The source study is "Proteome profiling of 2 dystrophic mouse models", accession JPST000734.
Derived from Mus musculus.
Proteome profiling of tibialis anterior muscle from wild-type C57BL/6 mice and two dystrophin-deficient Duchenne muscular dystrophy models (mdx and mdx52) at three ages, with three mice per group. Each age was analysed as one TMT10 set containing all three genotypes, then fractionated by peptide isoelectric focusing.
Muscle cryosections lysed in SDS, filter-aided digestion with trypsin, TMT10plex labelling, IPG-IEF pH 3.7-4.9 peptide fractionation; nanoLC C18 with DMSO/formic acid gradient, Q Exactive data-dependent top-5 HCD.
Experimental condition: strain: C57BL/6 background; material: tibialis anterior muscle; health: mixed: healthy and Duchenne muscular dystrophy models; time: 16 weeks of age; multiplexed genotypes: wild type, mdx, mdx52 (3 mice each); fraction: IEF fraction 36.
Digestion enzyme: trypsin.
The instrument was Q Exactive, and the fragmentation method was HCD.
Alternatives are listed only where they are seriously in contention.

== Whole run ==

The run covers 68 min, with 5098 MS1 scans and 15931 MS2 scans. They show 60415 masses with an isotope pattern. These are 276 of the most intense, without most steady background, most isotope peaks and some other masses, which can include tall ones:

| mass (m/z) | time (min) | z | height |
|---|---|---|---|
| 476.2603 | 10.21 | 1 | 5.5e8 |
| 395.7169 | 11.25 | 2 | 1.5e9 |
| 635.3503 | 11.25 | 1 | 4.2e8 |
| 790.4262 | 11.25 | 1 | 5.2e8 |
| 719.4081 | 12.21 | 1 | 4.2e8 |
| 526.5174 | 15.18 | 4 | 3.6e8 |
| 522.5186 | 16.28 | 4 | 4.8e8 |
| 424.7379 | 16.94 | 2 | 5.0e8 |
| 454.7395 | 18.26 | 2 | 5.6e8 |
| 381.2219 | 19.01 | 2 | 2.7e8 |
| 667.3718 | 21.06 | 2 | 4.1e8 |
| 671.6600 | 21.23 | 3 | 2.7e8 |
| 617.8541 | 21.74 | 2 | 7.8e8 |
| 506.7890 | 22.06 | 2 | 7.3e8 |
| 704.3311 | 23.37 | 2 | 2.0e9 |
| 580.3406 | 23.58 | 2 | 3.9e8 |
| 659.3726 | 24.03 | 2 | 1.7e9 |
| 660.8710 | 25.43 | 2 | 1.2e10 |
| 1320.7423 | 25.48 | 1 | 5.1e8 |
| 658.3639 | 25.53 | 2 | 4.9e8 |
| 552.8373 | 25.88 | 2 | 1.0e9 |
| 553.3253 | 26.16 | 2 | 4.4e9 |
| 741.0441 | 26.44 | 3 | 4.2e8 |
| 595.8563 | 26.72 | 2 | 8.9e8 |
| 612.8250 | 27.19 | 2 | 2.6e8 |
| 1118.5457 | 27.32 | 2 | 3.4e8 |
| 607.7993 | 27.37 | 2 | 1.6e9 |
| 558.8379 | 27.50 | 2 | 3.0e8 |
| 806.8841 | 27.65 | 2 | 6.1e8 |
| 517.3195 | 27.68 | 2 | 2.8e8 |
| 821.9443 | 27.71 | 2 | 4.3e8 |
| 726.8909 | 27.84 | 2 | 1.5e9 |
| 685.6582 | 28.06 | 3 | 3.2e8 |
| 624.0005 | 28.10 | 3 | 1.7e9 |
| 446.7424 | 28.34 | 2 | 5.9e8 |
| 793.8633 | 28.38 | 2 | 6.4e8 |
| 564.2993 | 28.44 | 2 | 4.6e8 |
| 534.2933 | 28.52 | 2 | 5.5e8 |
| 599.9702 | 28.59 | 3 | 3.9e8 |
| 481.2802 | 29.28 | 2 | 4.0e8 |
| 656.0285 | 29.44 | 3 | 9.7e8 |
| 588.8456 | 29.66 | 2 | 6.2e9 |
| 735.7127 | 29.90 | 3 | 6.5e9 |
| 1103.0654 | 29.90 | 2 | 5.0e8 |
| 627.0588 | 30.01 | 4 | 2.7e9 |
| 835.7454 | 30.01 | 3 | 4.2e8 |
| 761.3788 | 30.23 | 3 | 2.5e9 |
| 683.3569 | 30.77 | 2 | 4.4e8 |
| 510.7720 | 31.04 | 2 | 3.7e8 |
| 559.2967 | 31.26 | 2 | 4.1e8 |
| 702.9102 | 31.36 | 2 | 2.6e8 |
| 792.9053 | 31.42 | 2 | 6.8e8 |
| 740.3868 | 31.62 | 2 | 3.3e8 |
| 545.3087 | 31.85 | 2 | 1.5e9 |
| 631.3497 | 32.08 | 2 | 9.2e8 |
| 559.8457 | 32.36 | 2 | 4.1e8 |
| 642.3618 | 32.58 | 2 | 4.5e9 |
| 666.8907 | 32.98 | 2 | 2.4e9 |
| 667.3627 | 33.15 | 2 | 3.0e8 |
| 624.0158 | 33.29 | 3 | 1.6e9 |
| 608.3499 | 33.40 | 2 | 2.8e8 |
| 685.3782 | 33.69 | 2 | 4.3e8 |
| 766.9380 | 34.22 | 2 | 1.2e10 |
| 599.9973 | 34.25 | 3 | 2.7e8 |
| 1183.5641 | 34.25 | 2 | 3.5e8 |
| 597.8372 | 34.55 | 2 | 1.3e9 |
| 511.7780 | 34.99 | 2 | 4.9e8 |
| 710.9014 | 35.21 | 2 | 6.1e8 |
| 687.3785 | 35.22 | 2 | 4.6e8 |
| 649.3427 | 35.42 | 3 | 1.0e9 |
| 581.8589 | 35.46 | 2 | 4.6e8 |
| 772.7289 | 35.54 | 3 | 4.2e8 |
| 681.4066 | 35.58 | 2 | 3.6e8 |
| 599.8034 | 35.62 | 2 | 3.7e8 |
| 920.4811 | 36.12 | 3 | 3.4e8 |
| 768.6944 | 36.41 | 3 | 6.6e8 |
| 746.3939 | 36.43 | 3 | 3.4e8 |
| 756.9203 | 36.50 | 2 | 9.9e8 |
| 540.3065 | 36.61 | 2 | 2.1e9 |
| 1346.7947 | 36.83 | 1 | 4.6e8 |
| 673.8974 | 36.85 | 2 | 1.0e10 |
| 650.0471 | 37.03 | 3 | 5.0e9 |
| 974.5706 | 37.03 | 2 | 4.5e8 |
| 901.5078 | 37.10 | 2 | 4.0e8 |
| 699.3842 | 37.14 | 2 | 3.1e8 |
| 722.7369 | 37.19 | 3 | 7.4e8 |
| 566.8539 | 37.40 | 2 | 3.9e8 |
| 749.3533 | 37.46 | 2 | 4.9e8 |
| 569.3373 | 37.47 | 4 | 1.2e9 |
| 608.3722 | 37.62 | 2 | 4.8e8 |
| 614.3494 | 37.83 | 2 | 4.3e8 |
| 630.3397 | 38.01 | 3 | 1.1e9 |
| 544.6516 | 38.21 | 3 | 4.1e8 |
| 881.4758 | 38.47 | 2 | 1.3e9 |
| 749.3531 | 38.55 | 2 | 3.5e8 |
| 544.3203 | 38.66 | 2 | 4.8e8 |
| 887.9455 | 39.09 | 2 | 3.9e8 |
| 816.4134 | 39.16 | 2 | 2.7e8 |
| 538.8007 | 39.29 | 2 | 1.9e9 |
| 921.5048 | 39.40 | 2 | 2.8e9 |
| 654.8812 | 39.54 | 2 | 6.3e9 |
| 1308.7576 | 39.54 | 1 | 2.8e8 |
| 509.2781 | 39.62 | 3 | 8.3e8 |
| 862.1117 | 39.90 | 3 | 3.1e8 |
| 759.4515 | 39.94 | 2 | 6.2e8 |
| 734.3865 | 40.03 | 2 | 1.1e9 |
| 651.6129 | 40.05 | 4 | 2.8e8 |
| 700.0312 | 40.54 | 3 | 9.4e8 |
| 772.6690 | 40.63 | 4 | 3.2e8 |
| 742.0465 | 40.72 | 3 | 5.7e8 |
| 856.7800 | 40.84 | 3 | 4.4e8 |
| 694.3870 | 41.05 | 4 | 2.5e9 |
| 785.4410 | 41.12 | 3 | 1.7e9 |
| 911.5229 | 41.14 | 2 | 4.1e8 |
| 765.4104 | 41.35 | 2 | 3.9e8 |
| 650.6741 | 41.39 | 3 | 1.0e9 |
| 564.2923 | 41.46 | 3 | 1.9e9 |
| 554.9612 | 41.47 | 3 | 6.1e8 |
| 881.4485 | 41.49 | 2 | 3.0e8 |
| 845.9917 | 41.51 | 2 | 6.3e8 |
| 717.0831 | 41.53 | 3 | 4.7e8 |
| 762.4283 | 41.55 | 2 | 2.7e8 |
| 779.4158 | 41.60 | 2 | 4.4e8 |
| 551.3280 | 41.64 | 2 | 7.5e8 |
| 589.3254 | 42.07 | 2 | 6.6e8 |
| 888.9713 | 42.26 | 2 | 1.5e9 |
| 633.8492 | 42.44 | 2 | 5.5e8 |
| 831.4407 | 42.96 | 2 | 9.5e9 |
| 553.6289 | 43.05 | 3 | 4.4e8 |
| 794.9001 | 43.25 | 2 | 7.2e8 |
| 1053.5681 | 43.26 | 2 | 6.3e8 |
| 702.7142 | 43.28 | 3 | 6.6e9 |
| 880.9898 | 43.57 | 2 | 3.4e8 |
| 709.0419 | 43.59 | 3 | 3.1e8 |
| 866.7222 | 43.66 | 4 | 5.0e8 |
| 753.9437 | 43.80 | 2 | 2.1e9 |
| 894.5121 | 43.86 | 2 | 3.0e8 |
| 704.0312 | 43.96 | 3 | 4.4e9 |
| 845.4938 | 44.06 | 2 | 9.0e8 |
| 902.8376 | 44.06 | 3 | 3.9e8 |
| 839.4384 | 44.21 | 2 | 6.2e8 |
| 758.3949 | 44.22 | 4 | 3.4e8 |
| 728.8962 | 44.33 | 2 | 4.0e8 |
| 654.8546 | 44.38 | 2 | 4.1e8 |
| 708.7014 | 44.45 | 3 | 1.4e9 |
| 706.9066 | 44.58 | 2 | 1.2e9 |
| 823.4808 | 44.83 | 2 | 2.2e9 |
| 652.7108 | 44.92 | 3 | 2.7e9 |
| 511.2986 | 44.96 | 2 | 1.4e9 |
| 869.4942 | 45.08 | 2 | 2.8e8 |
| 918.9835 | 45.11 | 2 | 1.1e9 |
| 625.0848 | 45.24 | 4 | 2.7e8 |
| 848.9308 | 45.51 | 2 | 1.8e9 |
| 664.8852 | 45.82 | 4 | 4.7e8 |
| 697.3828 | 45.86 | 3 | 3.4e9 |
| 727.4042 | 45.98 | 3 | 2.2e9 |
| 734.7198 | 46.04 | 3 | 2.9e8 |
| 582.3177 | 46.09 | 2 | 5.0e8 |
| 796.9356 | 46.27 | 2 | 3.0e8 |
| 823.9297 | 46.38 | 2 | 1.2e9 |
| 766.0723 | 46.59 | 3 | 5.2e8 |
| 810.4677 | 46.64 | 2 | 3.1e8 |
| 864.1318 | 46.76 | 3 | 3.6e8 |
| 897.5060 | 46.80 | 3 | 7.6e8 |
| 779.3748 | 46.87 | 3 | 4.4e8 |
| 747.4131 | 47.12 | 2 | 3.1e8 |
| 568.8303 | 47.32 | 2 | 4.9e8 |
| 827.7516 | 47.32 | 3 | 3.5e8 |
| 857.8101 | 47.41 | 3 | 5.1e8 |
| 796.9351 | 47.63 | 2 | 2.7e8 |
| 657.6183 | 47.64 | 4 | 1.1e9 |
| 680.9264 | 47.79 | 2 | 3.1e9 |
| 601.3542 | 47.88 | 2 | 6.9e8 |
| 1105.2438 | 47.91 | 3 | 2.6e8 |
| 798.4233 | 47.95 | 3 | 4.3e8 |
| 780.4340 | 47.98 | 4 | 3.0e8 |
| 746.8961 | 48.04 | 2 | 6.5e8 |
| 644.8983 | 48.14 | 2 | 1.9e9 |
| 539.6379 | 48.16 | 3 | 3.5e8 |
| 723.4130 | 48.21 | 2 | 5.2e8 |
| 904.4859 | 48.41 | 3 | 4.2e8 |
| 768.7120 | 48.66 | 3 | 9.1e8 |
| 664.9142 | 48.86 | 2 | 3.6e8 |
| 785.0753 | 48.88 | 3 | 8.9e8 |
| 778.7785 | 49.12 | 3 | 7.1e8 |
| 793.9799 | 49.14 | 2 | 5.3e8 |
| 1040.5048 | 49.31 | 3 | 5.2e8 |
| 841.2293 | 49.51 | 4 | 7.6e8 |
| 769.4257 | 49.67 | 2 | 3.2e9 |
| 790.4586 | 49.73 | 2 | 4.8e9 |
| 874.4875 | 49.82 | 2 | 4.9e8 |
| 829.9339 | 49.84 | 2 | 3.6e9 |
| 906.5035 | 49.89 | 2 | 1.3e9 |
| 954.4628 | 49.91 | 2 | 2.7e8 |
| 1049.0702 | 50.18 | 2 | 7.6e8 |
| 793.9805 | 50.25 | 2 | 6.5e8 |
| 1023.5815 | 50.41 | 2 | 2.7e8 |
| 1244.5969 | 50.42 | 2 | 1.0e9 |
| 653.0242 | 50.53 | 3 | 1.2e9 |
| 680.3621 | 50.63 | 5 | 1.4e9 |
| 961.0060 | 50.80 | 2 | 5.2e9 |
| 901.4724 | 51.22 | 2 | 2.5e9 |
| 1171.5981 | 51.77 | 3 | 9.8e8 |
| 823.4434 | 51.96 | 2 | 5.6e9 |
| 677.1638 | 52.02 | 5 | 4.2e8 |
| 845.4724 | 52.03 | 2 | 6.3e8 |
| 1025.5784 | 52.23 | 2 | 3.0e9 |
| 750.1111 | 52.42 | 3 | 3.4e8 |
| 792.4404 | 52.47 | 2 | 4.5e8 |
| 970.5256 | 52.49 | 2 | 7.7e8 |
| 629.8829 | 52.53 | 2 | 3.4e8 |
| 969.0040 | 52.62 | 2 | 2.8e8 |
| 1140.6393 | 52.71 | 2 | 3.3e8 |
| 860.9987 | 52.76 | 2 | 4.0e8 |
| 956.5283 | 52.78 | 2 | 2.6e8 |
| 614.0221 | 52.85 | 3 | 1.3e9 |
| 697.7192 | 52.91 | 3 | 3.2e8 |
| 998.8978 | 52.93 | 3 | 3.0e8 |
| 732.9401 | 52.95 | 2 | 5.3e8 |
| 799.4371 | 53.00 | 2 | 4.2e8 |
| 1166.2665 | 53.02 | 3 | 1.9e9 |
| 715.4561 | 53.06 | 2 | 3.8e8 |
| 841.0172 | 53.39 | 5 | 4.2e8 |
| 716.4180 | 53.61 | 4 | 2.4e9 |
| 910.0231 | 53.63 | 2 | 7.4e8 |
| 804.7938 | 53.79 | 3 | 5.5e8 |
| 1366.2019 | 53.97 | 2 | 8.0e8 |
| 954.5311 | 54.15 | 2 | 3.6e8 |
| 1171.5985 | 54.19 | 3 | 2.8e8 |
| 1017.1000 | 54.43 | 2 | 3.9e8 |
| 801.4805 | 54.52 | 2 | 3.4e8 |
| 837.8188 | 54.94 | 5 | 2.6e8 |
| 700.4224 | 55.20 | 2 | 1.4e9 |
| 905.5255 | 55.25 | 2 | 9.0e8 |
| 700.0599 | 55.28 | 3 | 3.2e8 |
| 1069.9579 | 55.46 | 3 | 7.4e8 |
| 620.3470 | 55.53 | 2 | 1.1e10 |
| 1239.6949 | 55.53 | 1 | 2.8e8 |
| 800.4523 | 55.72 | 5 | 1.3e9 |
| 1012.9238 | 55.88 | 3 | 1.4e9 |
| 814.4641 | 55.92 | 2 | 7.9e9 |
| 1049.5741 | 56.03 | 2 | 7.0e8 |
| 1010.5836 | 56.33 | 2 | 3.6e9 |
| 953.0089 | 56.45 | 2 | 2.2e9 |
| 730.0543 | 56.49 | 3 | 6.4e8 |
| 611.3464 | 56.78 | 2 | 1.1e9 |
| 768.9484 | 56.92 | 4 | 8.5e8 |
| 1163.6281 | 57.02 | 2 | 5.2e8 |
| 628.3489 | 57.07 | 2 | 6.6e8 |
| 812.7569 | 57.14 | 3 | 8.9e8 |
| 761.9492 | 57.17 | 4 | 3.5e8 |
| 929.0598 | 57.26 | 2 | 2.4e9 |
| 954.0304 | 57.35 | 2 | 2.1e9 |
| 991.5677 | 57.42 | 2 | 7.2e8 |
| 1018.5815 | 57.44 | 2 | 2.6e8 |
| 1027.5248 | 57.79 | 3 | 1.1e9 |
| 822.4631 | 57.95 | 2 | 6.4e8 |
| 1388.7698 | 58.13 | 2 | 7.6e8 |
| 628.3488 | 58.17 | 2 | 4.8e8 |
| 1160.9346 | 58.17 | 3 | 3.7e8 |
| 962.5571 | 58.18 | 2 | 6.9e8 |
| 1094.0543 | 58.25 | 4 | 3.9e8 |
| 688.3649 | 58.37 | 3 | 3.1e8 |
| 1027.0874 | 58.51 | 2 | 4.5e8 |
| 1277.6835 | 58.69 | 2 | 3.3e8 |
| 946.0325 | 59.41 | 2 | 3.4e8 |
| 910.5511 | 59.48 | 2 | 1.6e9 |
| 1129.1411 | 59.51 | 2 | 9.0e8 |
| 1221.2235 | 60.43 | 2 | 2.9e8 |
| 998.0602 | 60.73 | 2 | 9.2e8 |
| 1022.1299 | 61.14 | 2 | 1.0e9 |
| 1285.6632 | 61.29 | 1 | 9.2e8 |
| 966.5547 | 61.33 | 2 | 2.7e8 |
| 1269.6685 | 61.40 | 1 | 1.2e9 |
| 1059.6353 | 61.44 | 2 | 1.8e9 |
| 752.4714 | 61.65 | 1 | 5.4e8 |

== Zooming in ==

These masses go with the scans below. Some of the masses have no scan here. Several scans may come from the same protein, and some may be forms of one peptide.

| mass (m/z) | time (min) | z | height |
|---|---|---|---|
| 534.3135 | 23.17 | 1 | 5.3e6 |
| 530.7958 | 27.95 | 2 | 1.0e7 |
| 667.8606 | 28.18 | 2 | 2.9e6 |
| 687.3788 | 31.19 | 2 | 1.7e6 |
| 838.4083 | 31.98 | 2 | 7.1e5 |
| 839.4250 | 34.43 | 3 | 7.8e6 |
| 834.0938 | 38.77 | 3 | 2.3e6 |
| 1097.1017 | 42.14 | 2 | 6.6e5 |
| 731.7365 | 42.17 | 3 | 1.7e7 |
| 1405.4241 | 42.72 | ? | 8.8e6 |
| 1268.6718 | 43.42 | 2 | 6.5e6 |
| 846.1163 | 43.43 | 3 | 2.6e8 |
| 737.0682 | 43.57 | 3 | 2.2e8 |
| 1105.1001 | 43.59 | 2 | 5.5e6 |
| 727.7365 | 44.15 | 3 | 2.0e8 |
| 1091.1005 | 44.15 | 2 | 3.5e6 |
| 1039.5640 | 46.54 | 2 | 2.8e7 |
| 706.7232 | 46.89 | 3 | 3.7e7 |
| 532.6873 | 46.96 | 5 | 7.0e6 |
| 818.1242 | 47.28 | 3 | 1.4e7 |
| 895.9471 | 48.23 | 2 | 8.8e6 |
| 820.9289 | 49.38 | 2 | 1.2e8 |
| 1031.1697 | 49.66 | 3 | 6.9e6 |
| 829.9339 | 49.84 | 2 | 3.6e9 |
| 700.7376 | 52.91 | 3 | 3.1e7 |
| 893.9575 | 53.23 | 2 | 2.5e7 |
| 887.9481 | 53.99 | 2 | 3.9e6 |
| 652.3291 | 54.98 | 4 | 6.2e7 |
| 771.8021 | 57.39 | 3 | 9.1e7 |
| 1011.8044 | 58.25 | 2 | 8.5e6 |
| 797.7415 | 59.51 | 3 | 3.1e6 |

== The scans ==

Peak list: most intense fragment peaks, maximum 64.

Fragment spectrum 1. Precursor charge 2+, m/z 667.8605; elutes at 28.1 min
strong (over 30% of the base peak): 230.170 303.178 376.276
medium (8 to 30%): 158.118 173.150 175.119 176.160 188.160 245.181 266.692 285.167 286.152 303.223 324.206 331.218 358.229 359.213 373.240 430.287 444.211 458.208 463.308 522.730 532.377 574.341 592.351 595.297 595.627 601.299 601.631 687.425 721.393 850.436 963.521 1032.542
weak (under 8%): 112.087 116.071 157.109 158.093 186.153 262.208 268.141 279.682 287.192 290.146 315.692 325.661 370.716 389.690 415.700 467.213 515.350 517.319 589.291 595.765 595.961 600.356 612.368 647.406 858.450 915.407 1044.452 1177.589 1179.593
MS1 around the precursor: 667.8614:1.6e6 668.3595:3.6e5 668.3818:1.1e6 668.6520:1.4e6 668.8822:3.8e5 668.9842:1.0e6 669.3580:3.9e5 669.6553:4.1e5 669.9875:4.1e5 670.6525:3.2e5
Best match: [TMT6plex]-TVSGLTEDQR - 0.99
Source protein: Titin (Ttn, A2ASS6)
Ion assignments: {"y1": 175.119, "y2": 303.178, "b1": 331.218, "b2": 430.287, "b3": 517.319, "b4": 574.341, "b5": 687.425, "b8": 1032.542, "y1-H2O": 157.109, "y1-NH3": 158.093, "y2-H2O": 285.167, "y2-NH3": 286.152, "y8-H2O++": 444.211, "a1": 303.223, "Imm-R-NH3": 112.087, "whole tag": 230.170}

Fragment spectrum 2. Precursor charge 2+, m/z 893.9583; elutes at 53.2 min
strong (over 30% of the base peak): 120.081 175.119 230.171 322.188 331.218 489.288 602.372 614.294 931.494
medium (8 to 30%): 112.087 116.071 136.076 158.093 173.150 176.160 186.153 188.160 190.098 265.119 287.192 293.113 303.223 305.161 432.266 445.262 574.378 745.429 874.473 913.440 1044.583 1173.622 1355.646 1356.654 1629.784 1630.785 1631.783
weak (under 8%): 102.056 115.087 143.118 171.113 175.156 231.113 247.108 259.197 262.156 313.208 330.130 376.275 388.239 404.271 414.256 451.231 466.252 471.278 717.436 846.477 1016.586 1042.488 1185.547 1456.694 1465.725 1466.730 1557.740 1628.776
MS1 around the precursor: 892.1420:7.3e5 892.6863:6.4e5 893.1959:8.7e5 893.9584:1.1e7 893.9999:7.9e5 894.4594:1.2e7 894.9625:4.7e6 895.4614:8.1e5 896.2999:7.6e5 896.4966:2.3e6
Best match: [TMT6plex]-TTGLE[Methyl]EGIEYEFR - 0.90
Source protein: Titin (Ttn, A2ASS6)
Ion assignments: {"y1": 175.119, "y2": 322.188, "y3": 451.231, "y4": 614.294, "y7": 913.440, "y8": 1042.488, "y9": 1185.547, "y11": 1355.646, "y12": 1456.694, "b1": 331.218, "b2": 432.266, "b3": 489.288, "b4": 602.372, "b5": 745.429, "b6": 874.473, "b7": 931.494, "b8": 1044.583, "b9": 1173.622, "b11": 1465.725, "y1-NH3": 158.093, "y2-NH3": 305.161, "b2-H2O": 414.256, "b3-H2O": 471.278, "a1": 303.223, "a2": 404.271, "a4": 574.378, "a5": 717.436, "a6": 846.477, "a8": 1016.586, "internal GL-CO": 143.118, "internal GL": 171.113, "internal EY-CO": 265.119, "internal EY": 293.113, "internal E[Methyl]EG": 330.130, "Imm-E": 102.056, "Imm-R-NH3": 112.087, "Imm-F": 120.081, "Imm-Y": 136.076, "whole tag": 230.171, "y11 isotope": 1356.654, "b11 isotope": 1466.730}

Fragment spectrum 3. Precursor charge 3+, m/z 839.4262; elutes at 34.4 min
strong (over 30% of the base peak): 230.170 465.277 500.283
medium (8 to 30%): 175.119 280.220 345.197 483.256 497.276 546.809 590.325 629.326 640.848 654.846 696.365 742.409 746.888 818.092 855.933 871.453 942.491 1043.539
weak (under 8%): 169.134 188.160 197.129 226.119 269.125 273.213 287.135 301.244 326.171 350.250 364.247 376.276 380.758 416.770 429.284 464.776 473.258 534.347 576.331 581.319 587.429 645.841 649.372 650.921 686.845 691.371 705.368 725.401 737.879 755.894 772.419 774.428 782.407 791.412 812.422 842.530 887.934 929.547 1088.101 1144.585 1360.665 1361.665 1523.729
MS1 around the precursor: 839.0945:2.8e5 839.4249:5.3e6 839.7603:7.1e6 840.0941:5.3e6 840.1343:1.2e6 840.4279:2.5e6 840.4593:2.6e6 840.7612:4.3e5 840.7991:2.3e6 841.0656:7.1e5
Best match: [TMT6plex]-K[TMT6plex]GM[Oxidation]SDYSETTAEIEPVER - 0.99
Source protein: Titin (Ttn, A2ASS6)
Ion assignments: {"y1": 175.119, "y4": 500.283, "y5": 629.326, "y6": 742.409, "y7": 871.453, "y8": 942.491, "y9": 1043.539, "y10": 1144.585, "y12": 1360.665, "y13": 1523.729, "b1": 587.429, "b5++": 497.276, "b8++": 686.845, "b12++": 887.934, "y2-NH3": 287.135, "y4-NH3": 483.256, "b5-CH4SO": 929.547, "p-CH4SO+++": 818.092, "internal EPV": 326.171, "whole tag": 230.170, "y12 isotope": 1361.665}

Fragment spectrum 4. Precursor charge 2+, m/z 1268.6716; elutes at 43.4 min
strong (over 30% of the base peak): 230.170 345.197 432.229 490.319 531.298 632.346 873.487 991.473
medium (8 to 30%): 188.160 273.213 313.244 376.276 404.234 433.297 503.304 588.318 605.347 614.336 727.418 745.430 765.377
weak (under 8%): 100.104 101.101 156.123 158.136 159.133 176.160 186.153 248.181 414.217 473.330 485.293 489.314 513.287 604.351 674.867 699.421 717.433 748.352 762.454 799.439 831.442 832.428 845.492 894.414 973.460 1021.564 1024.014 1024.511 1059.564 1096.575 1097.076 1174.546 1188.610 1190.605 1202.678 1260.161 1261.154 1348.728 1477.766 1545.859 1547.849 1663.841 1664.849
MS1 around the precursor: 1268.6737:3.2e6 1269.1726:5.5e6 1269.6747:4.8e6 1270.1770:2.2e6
Best match: [TMT6plex]-DSVTLQWEK[TMT6plex]PEC[Carbamidomethyl]DGGK[TMT6plex] - 0.99
Source protein: Titin (Ttn, A2ASS6)
Ion assignments: {"y1": 376.276, "y2": 433.297, "y3": 490.319, "y4": 605.347, "y5": 765.377, "y6": 894.414, "y7": 991.473, "y8": 1348.728, "y8++": 674.867, "y9": 1477.766, "y10": 1663.841, "y10++": 832.428, "y15++": 1096.575, "b1": 345.197, "b2": 432.229, "b3": 531.298, "b4": 632.346, "b5": 745.430, "b6": 873.487, "b7": 1059.564, "b8": 1188.610, "b9": 1545.859, "b13++": 1024.014, "y4-NH3": 588.318, "y5-NH3": 748.352, "y7-H2O": 973.460, "b2-H2O": 414.217, "b3-H2O": 513.287, "b4-H2O": 614.336, "b5-H2O": 727.418, "a2": 404.234, "a3": 503.304, "a4": 604.351, "a5": 717.433, "a6": 845.492, "p-NH3++": 1260.161, "whole tag": 230.170, "y10 isotope": 1664.849}

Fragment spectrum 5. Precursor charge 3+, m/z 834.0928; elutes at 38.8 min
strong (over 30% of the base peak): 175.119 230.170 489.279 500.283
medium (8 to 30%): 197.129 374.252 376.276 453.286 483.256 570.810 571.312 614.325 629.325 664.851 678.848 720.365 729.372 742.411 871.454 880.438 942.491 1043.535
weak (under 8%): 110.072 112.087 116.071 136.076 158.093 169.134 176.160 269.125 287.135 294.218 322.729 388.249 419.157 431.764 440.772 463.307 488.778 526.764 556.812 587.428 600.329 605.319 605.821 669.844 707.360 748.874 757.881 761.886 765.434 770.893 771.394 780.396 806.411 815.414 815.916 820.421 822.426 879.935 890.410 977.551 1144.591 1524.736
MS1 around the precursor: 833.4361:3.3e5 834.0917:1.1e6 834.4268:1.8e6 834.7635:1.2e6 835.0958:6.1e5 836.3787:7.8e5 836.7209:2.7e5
Compared with scan 3, the neutral mass is about 16.00 Da lighter. Recurring here: scan 3's y1, y4, y5, y6, y7, y8, y9 and y10. Moved by the same mass, divided by the ion's charge: that scan's b5++ to 489.279, b8++ to 678.848, b12++ to 879.935.
Best match: [TMT6plex]-K[TMT6plex]GMSDYSETTAEIEPVER - 0.99
Source protein: Titin (Ttn, A2ASS6)
Ion assignments: {"y1": 175.119, "y4": 500.283, "y5": 629.325, "y6": 742.411, "y7": 871.454, "y8": 942.491, "y9": 1043.535, "y10": 1144.591, "b1": 587.428, "b1++": 294.218, "b2++": 322.729, "b3++": 388.249, "b4++": 431.764, "b5": 977.551, "b5++": 489.279, "b6++": 570.810, "b7++": 614.325, "b8++": 678.848, "b9++": 729.372, "b11++": 815.414, "b12++": 879.935, "y1-NH3": 158.093, "y2-NH3": 287.135, "y4-NH3": 483.256, "b7-H2O++": 605.319, "b8-H2O++": 669.844, "b9-H2O++": 720.365, "b10-H2O++": 770.893, "b11-H2O++": 806.411, "internal PV-CO": 169.134, "internal PV": 197.129, "Imm-R-NH3": 112.087, "Imm-Y": 136.076, "whole tag": 230.170, "b6++ isotope": 571.312, "b7-H2O++ isotope": 605.821, "b10-H2O++ isotope": 771.394, "b11++ isotope": 815.916, "b12++ isotope": 880.438}

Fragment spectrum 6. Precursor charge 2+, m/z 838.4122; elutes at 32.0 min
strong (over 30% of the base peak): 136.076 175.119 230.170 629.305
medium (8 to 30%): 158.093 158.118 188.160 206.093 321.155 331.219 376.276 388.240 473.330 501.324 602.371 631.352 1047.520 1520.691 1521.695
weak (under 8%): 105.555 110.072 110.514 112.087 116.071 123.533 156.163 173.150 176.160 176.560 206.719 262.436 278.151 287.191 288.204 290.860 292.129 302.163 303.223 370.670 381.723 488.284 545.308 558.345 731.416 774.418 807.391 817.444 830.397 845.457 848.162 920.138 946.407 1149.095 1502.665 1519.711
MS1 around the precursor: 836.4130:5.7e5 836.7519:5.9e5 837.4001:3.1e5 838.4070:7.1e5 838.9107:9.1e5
Best match: [TMT6plex]-TGLTENSDYQYR - 0.99
Source protein: Titin (Ttn, A2ASS6)
Ion assignments: {"y1": 175.119, "y4": 629.305, "b1": 331.219, "b2": 388.240, "b3": 501.324, "b4": 602.371, "b5": 731.416, "b6": 845.457, "b8": 1047.520, "y1-NH3": 158.093, "y2-NH3": 321.155, "a1": 303.223, "a3": 473.330, "internal YQ": 292.129, "Imm-R-NH3": 112.087, "Imm-Y": 136.076, "whole tag": 230.170}

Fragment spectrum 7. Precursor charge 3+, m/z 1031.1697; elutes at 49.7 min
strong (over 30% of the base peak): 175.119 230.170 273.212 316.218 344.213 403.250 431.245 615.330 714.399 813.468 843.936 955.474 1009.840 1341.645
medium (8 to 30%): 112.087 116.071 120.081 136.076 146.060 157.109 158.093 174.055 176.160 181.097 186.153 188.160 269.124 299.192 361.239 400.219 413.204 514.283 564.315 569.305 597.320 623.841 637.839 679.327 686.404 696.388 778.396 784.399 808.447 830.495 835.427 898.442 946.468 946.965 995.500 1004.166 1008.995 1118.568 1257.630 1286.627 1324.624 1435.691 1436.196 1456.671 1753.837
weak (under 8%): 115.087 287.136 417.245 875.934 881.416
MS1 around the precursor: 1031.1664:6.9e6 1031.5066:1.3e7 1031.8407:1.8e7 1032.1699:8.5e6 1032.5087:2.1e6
Best match: [TMT6plex]-NSM[Oxidation]TVVW[Trp->Kynurenin]DRPTVDGGSEINGYFLER - 0.85
Source protein: Titin (Ttn, A2ASS6)
Ion assignments: {"y1": 175.119, "y3": 417.245, "y4": 564.315, "y6": 784.399, "y7": 898.442, "y12": 1341.645, "y13": 1456.671, "y16": 1753.837, "y17++": 955.474, "b1": 344.213, "b2": 431.245, "b4": 679.327, "b5": 778.396, "b13++": 875.934, "y1-H2O": 157.109, "y1-NH3": 158.093, "y2-NH3": 287.136, "y3-NH3": 400.219, "y7-NH3": 881.416, "y12-NH3": 1324.624, "y17-H2O++": 946.468, "y17-NH3++": 946.965, "b3-CH4SO": 514.283, "b4-CH4SO": 615.330, "b5-CH4SO": 714.399, "b6-CH4SO": 813.468, "b8-CH4SO": 1118.568, "a1": 316.218, "a2": 403.250, "p-CH4SO+++": 1009.840, "internal PTVD": 413.204, "Imm-R-NH3": 112.087, "Imm-F": 120.081, "Imm-Y": 136.076, "whole tag": 230.170}

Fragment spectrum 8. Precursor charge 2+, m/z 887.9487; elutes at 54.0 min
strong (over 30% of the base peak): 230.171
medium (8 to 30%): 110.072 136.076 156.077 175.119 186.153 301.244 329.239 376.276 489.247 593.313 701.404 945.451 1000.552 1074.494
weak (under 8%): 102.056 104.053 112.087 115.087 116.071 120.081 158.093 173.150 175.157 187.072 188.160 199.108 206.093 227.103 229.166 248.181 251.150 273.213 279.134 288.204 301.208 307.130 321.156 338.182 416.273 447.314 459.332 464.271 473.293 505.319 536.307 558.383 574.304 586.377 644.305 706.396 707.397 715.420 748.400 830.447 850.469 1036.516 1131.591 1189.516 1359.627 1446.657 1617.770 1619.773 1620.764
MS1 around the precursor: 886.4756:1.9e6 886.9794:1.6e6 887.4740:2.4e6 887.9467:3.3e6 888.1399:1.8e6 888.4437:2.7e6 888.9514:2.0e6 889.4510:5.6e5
Best match: [TMT6plex]-VSGLDEGLMYE[Methyl]YR - 0.90
Source protein: Titin (Ttn, A2ASS6)
Ion assignments: {"y1": 175.119, "y2": 338.182, "y4": 644.305, "y7": 945.451, "y8": 1074.494, "y9": 1189.516, "y11": 1359.627, "y12": 1446.657, "b1": 329.239, "b2": 416.273, "b3": 473.293, "b4": 586.377, "b5": 701.404, "b6": 830.447, "b8": 1000.552, "b9": 1131.591, "y1-NH3": 158.093, "y2-NH3": 321.156, "a1": 301.244, "a4": 558.383, "Imm-E": 102.056, "Imm-M": 104.053, "Imm-R-NH3": 112.087, "Imm-Y": 136.076, "whole tag": 230.171}

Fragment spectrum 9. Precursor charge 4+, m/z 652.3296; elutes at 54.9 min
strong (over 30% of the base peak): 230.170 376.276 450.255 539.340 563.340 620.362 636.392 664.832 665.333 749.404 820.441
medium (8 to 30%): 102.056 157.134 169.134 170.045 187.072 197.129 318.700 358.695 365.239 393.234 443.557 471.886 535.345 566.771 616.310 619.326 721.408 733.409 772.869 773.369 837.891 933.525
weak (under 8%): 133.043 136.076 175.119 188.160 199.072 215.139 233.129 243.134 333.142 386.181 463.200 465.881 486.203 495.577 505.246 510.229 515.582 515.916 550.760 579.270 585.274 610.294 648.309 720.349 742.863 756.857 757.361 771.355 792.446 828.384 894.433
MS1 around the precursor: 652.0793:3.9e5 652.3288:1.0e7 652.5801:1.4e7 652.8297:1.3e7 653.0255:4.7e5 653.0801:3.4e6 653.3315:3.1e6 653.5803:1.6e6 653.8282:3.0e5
Best match: unidentified

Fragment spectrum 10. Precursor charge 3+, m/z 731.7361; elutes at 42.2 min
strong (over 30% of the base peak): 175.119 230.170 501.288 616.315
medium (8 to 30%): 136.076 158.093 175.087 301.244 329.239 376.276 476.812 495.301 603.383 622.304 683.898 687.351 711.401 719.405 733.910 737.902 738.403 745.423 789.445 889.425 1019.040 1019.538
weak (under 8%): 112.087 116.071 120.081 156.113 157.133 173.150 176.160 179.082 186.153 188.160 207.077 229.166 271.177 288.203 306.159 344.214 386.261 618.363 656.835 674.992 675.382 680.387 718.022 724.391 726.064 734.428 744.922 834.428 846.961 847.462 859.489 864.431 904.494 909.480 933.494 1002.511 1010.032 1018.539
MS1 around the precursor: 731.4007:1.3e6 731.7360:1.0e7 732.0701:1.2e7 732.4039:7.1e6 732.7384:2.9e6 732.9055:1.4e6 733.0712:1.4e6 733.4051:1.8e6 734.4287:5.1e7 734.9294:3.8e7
Best match: [TMT6plex]-VGDDAW[Oxidation]IK[TMT6plex]DTTGTALR - 0.90
Source protein: Titin (Ttn, A2ASS6)
Ion assignments: {"y1": 175.119, "y2": 288.203, "y6": 618.363, "y7": 719.405, "y8": 834.428, "y12++": 789.445, "y13++": 846.961, "b1": 329.239, "b2": 386.261, "b3": 501.288, "b4": 616.315, "b5": 687.351, "b6": 889.425, "b7": 1002.511, "b8++": 680.387, "b9++": 737.902, "y1-NH3": 158.093, "y2-NH3": 271.177, "y11-H2O++": 744.922, "a1": 301.244, "p-NH3+++": 726.064, "Imm-R-NH3": 112.087, "whole tag": 230.170, "b9++ isotope": 738.403, "y11-H2O++ isotope": 745.423, "y13++ isotope": 847.462}

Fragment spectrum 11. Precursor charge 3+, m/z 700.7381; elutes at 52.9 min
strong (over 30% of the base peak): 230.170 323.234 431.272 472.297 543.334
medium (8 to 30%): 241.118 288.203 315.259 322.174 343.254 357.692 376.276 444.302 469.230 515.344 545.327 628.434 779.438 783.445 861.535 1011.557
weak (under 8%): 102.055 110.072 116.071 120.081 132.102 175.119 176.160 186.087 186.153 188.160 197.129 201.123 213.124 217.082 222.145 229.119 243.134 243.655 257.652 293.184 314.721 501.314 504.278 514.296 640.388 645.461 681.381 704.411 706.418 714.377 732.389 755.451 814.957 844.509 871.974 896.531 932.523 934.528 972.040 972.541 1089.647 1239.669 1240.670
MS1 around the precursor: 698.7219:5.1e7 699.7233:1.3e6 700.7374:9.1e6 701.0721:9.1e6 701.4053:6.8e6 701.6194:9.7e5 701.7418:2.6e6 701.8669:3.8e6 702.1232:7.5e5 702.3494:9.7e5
Best match: [TMT6plex]-LEAPE[Methyl]LDLDSELRK[TMT6plex] - 0.90
Source protein: Titin (Ttn, A2ASS6)
Ion assignments: {"y1": 376.276, "y3": 645.461, "y3++": 323.234, "y5": 861.535, "y5++": 431.272, "y7": 1089.647, "y7++": 545.327, "y11++": 779.438, "y12++": 814.957, "b1": 343.254, "b2": 472.297, "b3": 543.334, "b4": 640.388, "b5": 783.445, "b6": 896.531, "b7": 1011.557, "b9": 1239.669, "y3-NH3": 628.434, "y3-NH3++": 314.721, "y5-NH3": 844.509, "a1": 315.259, "a2": 444.302, "a3": 515.344, "a5": 755.451, "internal LD-CO": 201.123, "internal PE[Methyl]-CO": 213.124, "internal SE": 217.082, "internal LD": 229.119, "internal PE[Methyl]": 241.118, "internal EL": 243.134, "internal PE[Methyl]LD": 469.230, "Imm-E": 102.055, "whole tag": 230.170, "b9 isotope": 1240.670}

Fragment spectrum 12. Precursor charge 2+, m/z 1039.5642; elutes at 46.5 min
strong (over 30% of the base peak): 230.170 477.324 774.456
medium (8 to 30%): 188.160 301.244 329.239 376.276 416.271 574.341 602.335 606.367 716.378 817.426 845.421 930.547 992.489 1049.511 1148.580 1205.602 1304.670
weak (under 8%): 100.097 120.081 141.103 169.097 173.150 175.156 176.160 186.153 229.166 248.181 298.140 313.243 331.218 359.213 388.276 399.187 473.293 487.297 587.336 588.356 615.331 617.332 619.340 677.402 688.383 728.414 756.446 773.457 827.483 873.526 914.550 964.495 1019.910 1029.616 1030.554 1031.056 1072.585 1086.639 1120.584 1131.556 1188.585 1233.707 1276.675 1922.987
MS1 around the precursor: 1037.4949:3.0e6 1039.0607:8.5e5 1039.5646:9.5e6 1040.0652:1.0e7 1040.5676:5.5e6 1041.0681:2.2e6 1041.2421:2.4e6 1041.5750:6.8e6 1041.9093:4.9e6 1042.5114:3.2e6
Best match: [TMT6plex]-VSGENEFGVGVPAETK[TMT6plex] - 0.99
Source protein: Titin (Ttn, A2ASS6)
Ion assignments: {"y1": 376.276, "y2": 477.324, "y3": 606.367, "y4": 677.402, "y5": 774.456, "y6": 873.526, "y7": 930.547, "y8": 1029.616, "y9": 1086.639, "y10": 1233.707, "b1": 329.239, "b2": 416.271, "b3": 473.293, "b4": 602.335, "b5": 716.378, "b6": 845.421, "b7": 992.489, "b8": 1049.511, "b9": 1148.580, "b10": 1205.602, "b11": 1304.670, "y3-H2O": 588.356, "y5-H2O": 756.446, "b9-NH3": 1131.556, "b10-NH3": 1188.585, "a1": 301.244, "a2": 388.276, "a4": 574.341, "a5": 688.383, "a6": 817.426, "a7": 964.495, "a9": 1120.584, "a11": 1276.675, "p-H2O++": 1030.554, "p-NH3++": 1031.056, "internal PA-CO": 141.103, "internal PA": 169.097, "internal PAE": 298.140, "internal PAET": 399.187, "Imm-F": 120.081, "whole tag": 230.170}

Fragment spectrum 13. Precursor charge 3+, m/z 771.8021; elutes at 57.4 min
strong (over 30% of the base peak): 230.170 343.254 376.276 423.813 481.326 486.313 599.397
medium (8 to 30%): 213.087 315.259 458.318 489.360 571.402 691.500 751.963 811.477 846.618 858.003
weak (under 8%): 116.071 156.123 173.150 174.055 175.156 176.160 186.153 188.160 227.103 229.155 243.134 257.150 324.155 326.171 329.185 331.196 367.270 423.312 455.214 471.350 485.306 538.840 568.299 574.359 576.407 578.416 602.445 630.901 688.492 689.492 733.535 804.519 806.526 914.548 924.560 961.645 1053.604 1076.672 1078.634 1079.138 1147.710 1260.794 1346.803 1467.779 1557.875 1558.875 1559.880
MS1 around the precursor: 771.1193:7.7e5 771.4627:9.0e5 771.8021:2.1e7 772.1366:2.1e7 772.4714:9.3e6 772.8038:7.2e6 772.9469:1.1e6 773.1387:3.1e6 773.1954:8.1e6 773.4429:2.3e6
Best match: [TMT6plex]-LE[Methyl]IPDLELADDLK[TMT6plex]K[TMT6plex] - 0.90
Source protein: Titin (Ttn, A2ASS6)
Ion assignments: {"y1": 376.276, "y2": 733.535, "y2++": 367.270, "y3": 846.618, "y3++": 423.813, "y4": 961.645, "y4++": 481.326, "y5": 1076.672, "y5++": 538.840, "y6": 1147.710, "y6++": 574.359, "y7": 1260.794, "y7++": 630.901, "y9++": 751.963, "y11++": 858.003, "y12++": 914.548, "b1": 343.254, "b2": 486.313, "b3": 599.397, "b5": 811.477, "b6": 924.560, "b7": 1053.604, "b11": 1467.779, "a1": 315.259, "a2": 458.318, "a3": 571.402, "internal PD": 213.087, "internal E[Methyl]I-CO": 229.155, "internal LE": 243.134, "internal E[Methyl]I": 257.150, "internal IPD": 326.171, "internal PDLE": 455.214, "internal LK[TMT6plex]": 471.350, "internal PDLEL": 568.299, "whole tag": 230.170}

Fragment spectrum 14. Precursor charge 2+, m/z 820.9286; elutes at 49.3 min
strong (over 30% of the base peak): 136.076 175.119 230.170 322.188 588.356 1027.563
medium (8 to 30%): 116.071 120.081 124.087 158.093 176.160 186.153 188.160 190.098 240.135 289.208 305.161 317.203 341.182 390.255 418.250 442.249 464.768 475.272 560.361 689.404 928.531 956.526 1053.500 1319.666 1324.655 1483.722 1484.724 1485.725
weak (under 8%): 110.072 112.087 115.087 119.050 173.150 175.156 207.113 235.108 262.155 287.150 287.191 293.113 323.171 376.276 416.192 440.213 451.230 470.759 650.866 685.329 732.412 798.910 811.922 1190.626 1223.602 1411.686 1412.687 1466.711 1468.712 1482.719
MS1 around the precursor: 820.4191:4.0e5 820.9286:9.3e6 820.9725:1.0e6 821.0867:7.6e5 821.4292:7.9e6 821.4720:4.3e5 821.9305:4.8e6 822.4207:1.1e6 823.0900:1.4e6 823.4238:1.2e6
Best match: [TMT6plex]-STGLTD[Dehydrated]GIAYEFR - 0.85
Source protein: Titin (Ttn, A2ASS6)
Ion assignments: {"y1": 175.119, "y2": 322.188, "y3": 451.230, "y5": 685.329, "y9": 1053.500, "y11": 1223.602, "y12": 1324.655, "b1": 317.203, "b2": 418.250, "b3": 475.272, "b4": 588.356, "b5": 689.404, "b8": 956.526, "b9": 1027.563, "b10": 1190.626, "b11": 1319.666, "y1-NH3": 158.093, "y2-NH3": 305.161, "a1": 289.208, "a2": 390.255, "a4": 560.361, "a8": 928.531, "p-H2O++": 811.922, "internal AY-CO": 207.113, "internal AY": 235.108, "internal YE": 293.113, "Imm-R-NH3": 112.087, "Imm-F": 120.081, "Imm-Y": 136.076, "whole tag": 230.170}

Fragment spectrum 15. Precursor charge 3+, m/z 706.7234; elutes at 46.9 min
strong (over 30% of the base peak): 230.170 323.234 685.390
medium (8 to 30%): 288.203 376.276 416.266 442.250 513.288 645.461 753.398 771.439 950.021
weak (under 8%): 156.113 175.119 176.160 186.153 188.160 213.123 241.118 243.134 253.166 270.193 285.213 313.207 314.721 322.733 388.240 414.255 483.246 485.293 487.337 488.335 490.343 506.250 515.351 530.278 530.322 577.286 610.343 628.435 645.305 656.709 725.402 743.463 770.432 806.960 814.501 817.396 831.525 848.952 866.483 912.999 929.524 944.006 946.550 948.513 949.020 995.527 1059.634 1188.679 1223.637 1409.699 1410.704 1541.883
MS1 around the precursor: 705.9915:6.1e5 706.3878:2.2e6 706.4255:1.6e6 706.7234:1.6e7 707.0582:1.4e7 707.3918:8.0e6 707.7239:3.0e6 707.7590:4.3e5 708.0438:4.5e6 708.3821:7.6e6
Best match: [TMT6plex]-M[Oxidation]EAPE[Methyl]IELDADLRK[TMT6plex] - 0.85
Source protein: Titin (Ttn, A2ASS6)
Ion assignments: {"y1": 376.276, "y3": 645.461, "y3++": 323.234, "y5": 831.525, "y5++": 416.266, "y6": 946.550, "y7": 1059.634, "y7++": 530.322, "y8": 1188.679, "y11": 1541.883, "y11++": 771.439, "y12++": 806.960, "b2": 506.250, "b3": 577.286, "b5": 817.396, "y2-NH3": 515.351, "y3-NH3": 628.435, "y3-NH3++": 314.721, "y4-NH3": 743.463, "y5-NH3": 814.501, "y6-NH3": 929.524, "b2-CH4SO": 442.250, "b3-CH4SO": 513.288, "b4-CH4SO": 610.343, "b5-CH4SO": 753.398, "b6-CH4SO": 866.483, "b7-CH4SO": 995.527, "b9-CH4SO": 1223.637, "b11-CH4SO": 1409.699, "p-CH4SO+++": 685.390, "internal PE[Methyl]-CO": 213.123, "internal PE[Methyl]": 241.118, "internal IE": 243.134, "internal LR": 270.193, "internal PE[Methyl]IE": 483.246, "whole tag": 230.170, "b11-CH4SO isotope": 1410.704}

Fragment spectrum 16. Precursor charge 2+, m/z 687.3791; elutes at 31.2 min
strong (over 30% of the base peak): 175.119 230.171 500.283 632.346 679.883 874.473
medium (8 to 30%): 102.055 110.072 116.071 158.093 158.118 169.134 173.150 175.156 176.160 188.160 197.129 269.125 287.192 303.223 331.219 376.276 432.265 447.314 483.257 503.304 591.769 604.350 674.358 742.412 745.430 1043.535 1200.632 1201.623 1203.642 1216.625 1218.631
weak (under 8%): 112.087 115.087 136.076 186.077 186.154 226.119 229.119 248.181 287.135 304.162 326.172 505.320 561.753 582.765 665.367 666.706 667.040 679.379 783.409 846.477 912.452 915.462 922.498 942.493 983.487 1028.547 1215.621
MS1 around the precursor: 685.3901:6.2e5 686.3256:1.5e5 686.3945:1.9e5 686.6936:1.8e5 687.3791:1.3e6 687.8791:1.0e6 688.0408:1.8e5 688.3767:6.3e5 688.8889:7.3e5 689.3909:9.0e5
Compared with scan 5, the neutral mass is about 1126.51 Da lighter. Recurring here: scan 5's y1, y4, y6, y8 and y9.
Best match: [TMT6plex]-TTAEIEPVER - 0.99
Source protein: Titin (Ttn, A2ASS6)
Ion assignments: {"y1": 175.119, "y2": 304.162, "y4": 500.283, "y6": 742.412, "y8": 942.493, "y9": 1043.535, "b1": 331.219, "b2": 432.265, "b3": 503.304, "b4": 632.346, "b5": 745.430, "b6": 874.473, "y1-NH3": 158.093, "y2-NH3": 287.135, "y4-NH3": 483.257, "a1": 303.223, "a4": 604.350, "a6": 846.477, "internal PV-CO": 169.134, "internal PV": 197.129, "internal VE": 229.119, "internal EPV": 326.172, "Imm-E": 102.055, "Imm-R-NH3": 112.087, "whole tag": 230.171}

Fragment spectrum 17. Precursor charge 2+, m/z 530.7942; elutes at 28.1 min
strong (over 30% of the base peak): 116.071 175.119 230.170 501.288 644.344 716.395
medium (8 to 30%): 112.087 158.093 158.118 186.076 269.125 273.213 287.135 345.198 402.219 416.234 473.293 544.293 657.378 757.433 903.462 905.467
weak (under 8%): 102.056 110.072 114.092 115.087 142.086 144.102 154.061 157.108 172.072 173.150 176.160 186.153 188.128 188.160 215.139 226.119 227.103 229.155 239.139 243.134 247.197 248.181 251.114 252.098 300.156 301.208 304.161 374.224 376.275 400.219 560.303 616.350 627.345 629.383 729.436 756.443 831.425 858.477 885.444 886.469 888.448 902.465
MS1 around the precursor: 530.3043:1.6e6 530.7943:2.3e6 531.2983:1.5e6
Best match: [TMT6plex]-DGVE[Methyl]IER - 0.90
Source protein: Titin (Ttn, A2ASS6)
Ion assignments: {"y1": 175.119, "y2": 304.161, "y4": 560.303, "y6": 716.395, "b1": 345.198, "b2": 402.219, "b3": 501.288, "b4": 644.344, "b5": 757.433, "b6": 886.469, "y1-H2O": 157.108, "y1-NH3": 158.093, "y2-NH3": 287.135, "y3-NH3": 400.219, "a2": 374.224, "a3": 473.293, "a4": 616.350, "a5": 729.436, "a6": 858.477, "internal VE[Methyl]-CO": 215.139, "internal VE[Methyl]": 243.134, "internal GVE[Methyl]": 300.156, "Imm-E": 102.056, "Imm-R-NH3": 112.087, "whole tag": 230.170}

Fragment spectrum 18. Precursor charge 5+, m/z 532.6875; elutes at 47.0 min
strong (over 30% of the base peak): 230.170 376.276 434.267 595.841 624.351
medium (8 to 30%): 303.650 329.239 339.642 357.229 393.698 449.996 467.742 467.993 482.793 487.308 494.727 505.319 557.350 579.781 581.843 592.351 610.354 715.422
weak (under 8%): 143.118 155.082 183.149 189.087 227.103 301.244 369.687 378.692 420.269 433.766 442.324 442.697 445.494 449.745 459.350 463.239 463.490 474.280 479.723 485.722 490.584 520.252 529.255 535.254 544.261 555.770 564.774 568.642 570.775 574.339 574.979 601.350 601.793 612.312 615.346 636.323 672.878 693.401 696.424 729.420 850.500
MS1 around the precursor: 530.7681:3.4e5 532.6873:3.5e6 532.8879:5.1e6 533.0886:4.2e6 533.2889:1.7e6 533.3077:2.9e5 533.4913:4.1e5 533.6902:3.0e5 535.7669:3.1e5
Best match: [TMT6plex]-VLDRPGPPEGPLAVSDVTSEK[TMT6plex] + a calcium ion in place of two protons (+37.947 Da) (site open) - 0.90
Source protein: Titin (Ttn, A2ASS6)
Ion assignments: {"y1": 376.276, "y2": 505.319, "y3": 592.351, "y4": 693.401, "y9++": 601.793, "b1": 329.239, "b2": 442.324, "b3": 557.350, "b4++": 357.229, "b6++": 434.267, "b7++": 482.793, "b9++": 595.841, "b10++": 624.351, "b11++": 672.878, "b12++": 729.420, "y2-H2O": 487.308, "y3-H2O": 574.339, "b4-NH3": 696.424, "b6-NH3": 850.500, "b7-NH3++": 474.280, "b10-H2O++": 615.346, "a1": 301.244, "internal PG": 155.082, "internal TS": 189.087, "internal PE": 227.103, "internal PGPPEG": 535.254, "whole tag": 230.170}

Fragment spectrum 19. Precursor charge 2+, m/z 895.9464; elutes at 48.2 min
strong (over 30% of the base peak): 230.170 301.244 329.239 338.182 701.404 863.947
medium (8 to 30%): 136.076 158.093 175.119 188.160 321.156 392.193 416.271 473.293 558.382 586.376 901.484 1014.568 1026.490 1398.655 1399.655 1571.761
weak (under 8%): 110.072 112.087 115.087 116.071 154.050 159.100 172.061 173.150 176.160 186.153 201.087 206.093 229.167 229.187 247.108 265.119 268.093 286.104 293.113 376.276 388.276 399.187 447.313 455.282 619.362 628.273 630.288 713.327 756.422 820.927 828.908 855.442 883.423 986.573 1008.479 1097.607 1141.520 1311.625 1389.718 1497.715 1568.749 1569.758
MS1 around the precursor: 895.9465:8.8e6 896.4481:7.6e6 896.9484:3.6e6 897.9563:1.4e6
Compared with scan 8, the neutral mass is about 16.00 Da heavier. Recurring here: that scan's b1, b2, b3, b4, b5, y1 and y2.
Best match: [TMT6plex]-VSGLDE[Methyl]GLM[Oxidation]YEYR - 0.90
Source protein: Titin (Ttn, A2ASS6)
Ion assignments: {"y1": 175.119, "y2": 338.182, "y4": 630.288, "b1": 329.239, "b2": 416.271, "b3": 473.293, "b4": 586.376, "b5": 701.404, "b7": 901.484, "b8": 1014.568, "y1-NH3": 158.093, "y2-NH3": 321.156, "y5-CH4SO": 713.327, "y8-CH4SO": 1026.490, "y9-CH4SO": 1141.520, "y11-CH4SO": 1311.625, "y12-CH4SO": 1398.655, "b3-H2O": 455.282, "b9-CH4SO": 1097.607, "b11-CH4SO": 1389.718, "a1": 301.244, "a2": 388.276, "a4": 558.382, "a8": 986.573, "p-CH4SO++": 863.947, "internal E[Methyl]G": 201.087, "internal YE-CO": 265.119, "internal YE": 293.113, "Imm-R-NH3": 112.087, "Imm-Y": 136.076, "whole tag": 230.170, "y12-CH4SO isotope": 1399.655}

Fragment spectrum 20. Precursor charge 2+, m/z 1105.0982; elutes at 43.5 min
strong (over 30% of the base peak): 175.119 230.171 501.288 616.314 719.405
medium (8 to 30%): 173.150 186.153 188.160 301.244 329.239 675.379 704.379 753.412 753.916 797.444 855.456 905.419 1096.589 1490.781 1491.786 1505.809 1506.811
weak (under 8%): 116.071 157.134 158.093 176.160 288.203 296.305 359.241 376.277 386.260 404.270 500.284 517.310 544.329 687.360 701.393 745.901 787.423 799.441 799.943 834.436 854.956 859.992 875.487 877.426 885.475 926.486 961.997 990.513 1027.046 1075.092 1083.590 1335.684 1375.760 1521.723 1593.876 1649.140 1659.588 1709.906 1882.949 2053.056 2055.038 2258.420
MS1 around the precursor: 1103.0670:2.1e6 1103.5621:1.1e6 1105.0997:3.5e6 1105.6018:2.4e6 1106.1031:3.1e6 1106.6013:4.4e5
Compared with scan 10, this peptide measures about 16.00 Da heavier. Shared peaks include that scan's b2, b3, b4, b5, y1, y2, y7 and y8. Moved by the same mass, divided by the ion's charge: that scan's b6 to 905.419, b9++ to 745.901, y12++ to 797.444, y13++ to 854.956.
Best match: [TMT6plex]-VGDDAW[Dioxidation]IK[TMT6plex]DTTGTALR - 0.90
Source protein: Titin (Ttn, A2ASS6)
Ion assignments: {"y1": 175.119, "y2": 288.203, "y3": 359.241, "y5": 517.310, "y7": 719.405, "y8": 834.436, "y12": 1593.876, "y12++": 797.444, "y13++": 854.956, "b1": 329.239, "b2": 386.260, "b3": 501.288, "b4": 616.314, "b5": 687.360, "b6": 905.419, "b8": 1375.760, "b9": 1490.781, "b9++": 745.901, "y1-NH3": 158.093, "y5-NH3": 500.284, "y7-H2O": 701.393, "y11-NH3": 1505.809, "y11-NH3++": 753.412, "b10-H2O++": 787.423, "a1": 301.244, "a6": 877.426, "p-NH3++": 1096.589, "whole tag": 230.171, "y11-NH3++ isotope": 753.916, "b9 isotope": 1491.786, "y11-NH3 isotope": 1506.811}

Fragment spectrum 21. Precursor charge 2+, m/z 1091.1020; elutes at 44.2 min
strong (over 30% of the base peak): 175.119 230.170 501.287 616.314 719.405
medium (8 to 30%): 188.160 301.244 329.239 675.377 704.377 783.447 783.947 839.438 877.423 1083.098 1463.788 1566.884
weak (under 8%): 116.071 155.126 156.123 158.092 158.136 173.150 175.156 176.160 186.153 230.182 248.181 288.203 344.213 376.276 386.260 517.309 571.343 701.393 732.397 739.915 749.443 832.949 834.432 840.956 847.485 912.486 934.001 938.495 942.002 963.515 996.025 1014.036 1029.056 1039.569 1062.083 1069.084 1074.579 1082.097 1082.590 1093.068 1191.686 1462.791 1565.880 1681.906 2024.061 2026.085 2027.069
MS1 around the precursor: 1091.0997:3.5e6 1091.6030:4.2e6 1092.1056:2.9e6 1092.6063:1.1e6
Against scan 10, the neutral mass is about 12.00 Da lighter. Recurring here: that scan's b1, b2, b3, b4, y1, y2, y7 and y8. Moved by the same mass, divided by the ion's charge: scan 10's b6 to 877.423, y12++ to 783.447, y13++ to 840.956.
Best match: [TMT6plex]-VGDDAW[Trp->Kynurenin]IK[TMT6plex]DTTGTALR - 0.90
Source protein: Titin (Ttn, A2ASS6)
Ion assignments: {"y1": 175.119, "y2": 288.203, "y5": 517.309, "y7": 719.405, "y8": 834.432, "y9": 1191.686, "y12": 1565.880, "y12++": 783.447, "y13++": 840.956, "b1": 329.239, "b2": 386.260, "b3": 501.287, "b4": 616.314, "b6": 877.423, "b9": 1462.791, "b11++": 832.949, "y1-NH3": 158.092, "y7-H2O": 701.393, "b14-H2O++": 938.495, "a1": 301.244, "p-H2O++": 1082.097, "p-NH3++": 1082.590, "whole tag": 230.170, "p-NH3++ isotope": 1083.098, "y12 isotope": 1566.884}

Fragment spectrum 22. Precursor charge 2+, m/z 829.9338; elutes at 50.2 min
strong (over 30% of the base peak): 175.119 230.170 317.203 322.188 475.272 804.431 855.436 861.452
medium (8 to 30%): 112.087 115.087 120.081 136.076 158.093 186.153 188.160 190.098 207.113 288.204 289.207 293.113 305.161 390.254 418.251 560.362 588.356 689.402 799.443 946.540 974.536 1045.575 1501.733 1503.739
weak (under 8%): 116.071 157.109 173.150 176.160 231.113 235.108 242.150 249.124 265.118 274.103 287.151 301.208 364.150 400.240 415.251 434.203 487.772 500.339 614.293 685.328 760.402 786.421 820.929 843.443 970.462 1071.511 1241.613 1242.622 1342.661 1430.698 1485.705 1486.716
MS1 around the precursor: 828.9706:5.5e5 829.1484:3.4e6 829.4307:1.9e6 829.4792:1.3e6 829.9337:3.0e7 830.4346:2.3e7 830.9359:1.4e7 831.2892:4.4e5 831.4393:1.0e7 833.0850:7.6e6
Against scan 14, this peptide measures about 18.01 Da heavier. Recurring here: that scan's b1, b2, b3, b4, b5, y1, y2 and y5. Shifted by that mass: scan 14's b8 to 974.536, b9 to 1045.575, y9 to 1071.511, y11 to 1241.613, y12 to 1342.661.
Best match: [TMT6plex]-STGLTDGIAYEFR - 0.99
Source protein: Titin (Ttn, A2ASS6)
Ion assignments: {"y1": 175.119, "y2": 322.188, "y4": 614.293, "y5": 685.328, "y7": 855.436, "y8": 970.462, "y9": 1071.511, "y11": 1241.613, "y12": 1342.661, "b1": 317.203, "b2": 418.251, "b3": 475.272, "b4": 588.356, "b5": 689.402, "b6": 804.431, "b7": 861.452, "b8": 974.536, "b9": 1045.575, "y1-H2O": 157.109, "y1-NH3": 158.093, "y2-NH3": 305.161, "y3-NH3": 434.203, "b2-H2O": 400.240, "b6-H2O": 786.421, "b7-H2O": 843.443, "a1": 289.207, "a2": 390.254, "a4": 560.362, "a8": 946.540, "p-H2O++": 820.929, "internal AY-CO": 207.113, "internal AY": 235.108, "internal GIA": 242.150, "internal YE-CO": 265.118, "internal TDG": 274.103, "internal YE": 293.113, "internal AYE": 364.150, "Imm-R-NH3": 112.087, "Imm-F": 120.081, "Imm-Y": 136.076, "whole tag": 230.170, "y11 isotope": 1242.622}

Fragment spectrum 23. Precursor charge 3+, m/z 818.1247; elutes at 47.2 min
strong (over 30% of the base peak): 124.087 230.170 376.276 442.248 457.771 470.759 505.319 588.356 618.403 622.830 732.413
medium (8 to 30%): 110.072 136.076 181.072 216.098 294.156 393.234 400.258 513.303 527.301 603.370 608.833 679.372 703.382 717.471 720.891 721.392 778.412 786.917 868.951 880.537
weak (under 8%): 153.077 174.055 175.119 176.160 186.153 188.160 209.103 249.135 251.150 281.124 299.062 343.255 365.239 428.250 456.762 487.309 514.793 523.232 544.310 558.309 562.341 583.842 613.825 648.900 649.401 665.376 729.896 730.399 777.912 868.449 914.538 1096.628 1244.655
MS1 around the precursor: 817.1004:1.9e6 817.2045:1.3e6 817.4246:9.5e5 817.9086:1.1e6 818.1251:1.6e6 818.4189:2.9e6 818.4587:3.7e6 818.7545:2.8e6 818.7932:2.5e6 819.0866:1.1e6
Best match: [TMT6plex]-PK[TMT6plex]DDGGSEITNYVLEK[TMT6plex] - 0.99
Source protein: Titin (Ttn, A2ASS6)
Ion assignments: {"y1": 376.276, "y2": 505.319, "y3": 618.403, "y4": 717.471, "y5": 880.537, "b3++": 400.258, "b4": 914.538, "b4++": 457.771, "b6++": 514.793, "b7++": 558.309, "b8": 1244.655, "b8++": 622.830, "b9++": 679.372, "b10++": 729.896, "b11++": 786.917, "b12++": 868.449, "y2-H2O": 487.309, "b8-H2O++": 613.825, "b10-H2O++": 720.891, "b11-H2O++": 777.912, "b11-NH3++": 778.412, "internal TN": 216.098, "Imm-Y": 136.076, "whole tag": 230.170, "b10-H2O++ isotope": 721.392, "b10++ isotope": 730.399, "b12++ isotope": 868.951}

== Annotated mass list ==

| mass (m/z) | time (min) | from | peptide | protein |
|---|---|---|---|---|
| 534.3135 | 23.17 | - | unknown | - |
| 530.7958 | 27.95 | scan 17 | [TMT6plex]-DGVE[Methyl]IER | Ttn |
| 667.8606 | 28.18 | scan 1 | [TMT6plex]-TVSGLTEDQR | Ttn |
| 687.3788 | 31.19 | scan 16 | [TMT6plex]-TTAEIEPVER | Ttn |
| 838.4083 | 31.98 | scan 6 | [TMT6plex]-TGLTENSDYQYR | Ttn |
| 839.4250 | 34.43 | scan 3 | [TMT6plex]-K[TMT6plex]GM[Oxidation]SDYSETTAEIEPVER | Ttn |
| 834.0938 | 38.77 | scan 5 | [TMT6plex]-K[TMT6plex]GMSDYSETTAEIEPVER | Ttn |
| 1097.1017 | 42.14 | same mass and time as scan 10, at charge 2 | [TMT6plex]-VGDDAW[Oxidation]IK[TMT6plex]DTTGTALR | Ttn |
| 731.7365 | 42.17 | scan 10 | [TMT6plex]-VGDDAW[Oxidation]IK[TMT6plex]DTTGTALR | Ttn |
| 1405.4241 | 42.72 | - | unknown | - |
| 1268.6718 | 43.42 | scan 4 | [TMT6plex]-DSVTLQWEK[TMT6plex]PEC[Carbamidomethyl]DGGK[TMT6plex] | Ttn |
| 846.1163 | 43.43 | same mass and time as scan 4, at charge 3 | [TMT6plex]-DSVTLQWEK[TMT6plex]PEC[Carbamidomethyl]DGGK[TMT6plex] | Ttn |
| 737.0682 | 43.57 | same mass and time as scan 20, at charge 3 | [TMT6plex]-VGDDAW[Dioxidation]IK[TMT6plex]DTTGTALR | Ttn |
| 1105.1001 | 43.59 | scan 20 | [TMT6plex]-VGDDAW[Dioxidation]IK[TMT6plex]DTTGTALR | Ttn |
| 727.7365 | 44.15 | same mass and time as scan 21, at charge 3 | [TMT6plex]-VGDDAW[Trp->Kynurenin]IK[TMT6plex]DTTGTALR | Ttn |
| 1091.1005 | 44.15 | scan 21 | [TMT6plex]-VGDDAW[Trp->Kynurenin]IK[TMT6plex]DTTGTALR | Ttn |
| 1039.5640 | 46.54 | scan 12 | [TMT6plex]-VSGENEFGVGVPAETK[TMT6plex] | Ttn |
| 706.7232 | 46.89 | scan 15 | [TMT6plex]-M[Oxidation]EAPE[Methyl]IELDADLRK[TMT6plex] | Ttn |
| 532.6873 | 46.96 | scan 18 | [TMT6plex]-VLDRPGPPEGPLAVSDVTSEK[TMT6plex] and a calcium ion in place of two protons (+37.947 Da), position not fixed by the fragments | Ttn |
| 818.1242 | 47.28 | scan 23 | [TMT6plex]-PK[TMT6plex]DDGGSEITNYVLEK[TMT6plex] | Ttn |
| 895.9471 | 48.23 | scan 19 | [TMT6plex]-VSGLDE[Methyl]GLM[Oxidation]YEYR | Ttn |
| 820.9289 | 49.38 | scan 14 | [TMT6plex]-STGLTD[Dehydrated]GIAYEFR | Ttn |
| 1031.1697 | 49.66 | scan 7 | [TMT6plex]-NSM[Oxidation]TVVW[Trp->Kynurenin]DRPTVDGGSEINGYFLER | Ttn |
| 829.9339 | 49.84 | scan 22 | [TMT6plex]-STGLTDGIAYEFR | Ttn |
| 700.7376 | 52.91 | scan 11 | [TMT6plex]-LEAPE[Methyl]LDLDSELRK[TMT6plex] | Ttn |
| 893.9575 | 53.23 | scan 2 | [TMT6plex]-TTGLE[Methyl]EGIEYEFR | Ttn |
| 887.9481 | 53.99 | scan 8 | [TMT6plex]-VSGLDEGLMYE[Methyl]YR | Ttn |
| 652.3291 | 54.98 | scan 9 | unknown | - |
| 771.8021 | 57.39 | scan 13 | [TMT6plex]-LE[Methyl]IPDLELADDLK[TMT6plex]K[TMT6plex] | Ttn |
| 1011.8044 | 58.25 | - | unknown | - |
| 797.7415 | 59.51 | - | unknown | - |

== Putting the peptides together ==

- Scans 1, 2, 3, 4, 5, 6, 7, 8, 10, 11, 12, 13, 14, 15, 16, 17, 18, 19, 20, 21, 22 and 23: 17 peptides of Titin (Ttn, A2ASS6). These scans cover residues 21889-21904, 22503-22518, 23109-23121, 23340-23360, 24191-24203, 25370-25379, 25808-25821, 26891-26904, 27437-27449, 28140-28155, 28869-28893, 28917-28928, 29784-29790, 31212-31243 and 32234-32249 of its 35213 residues.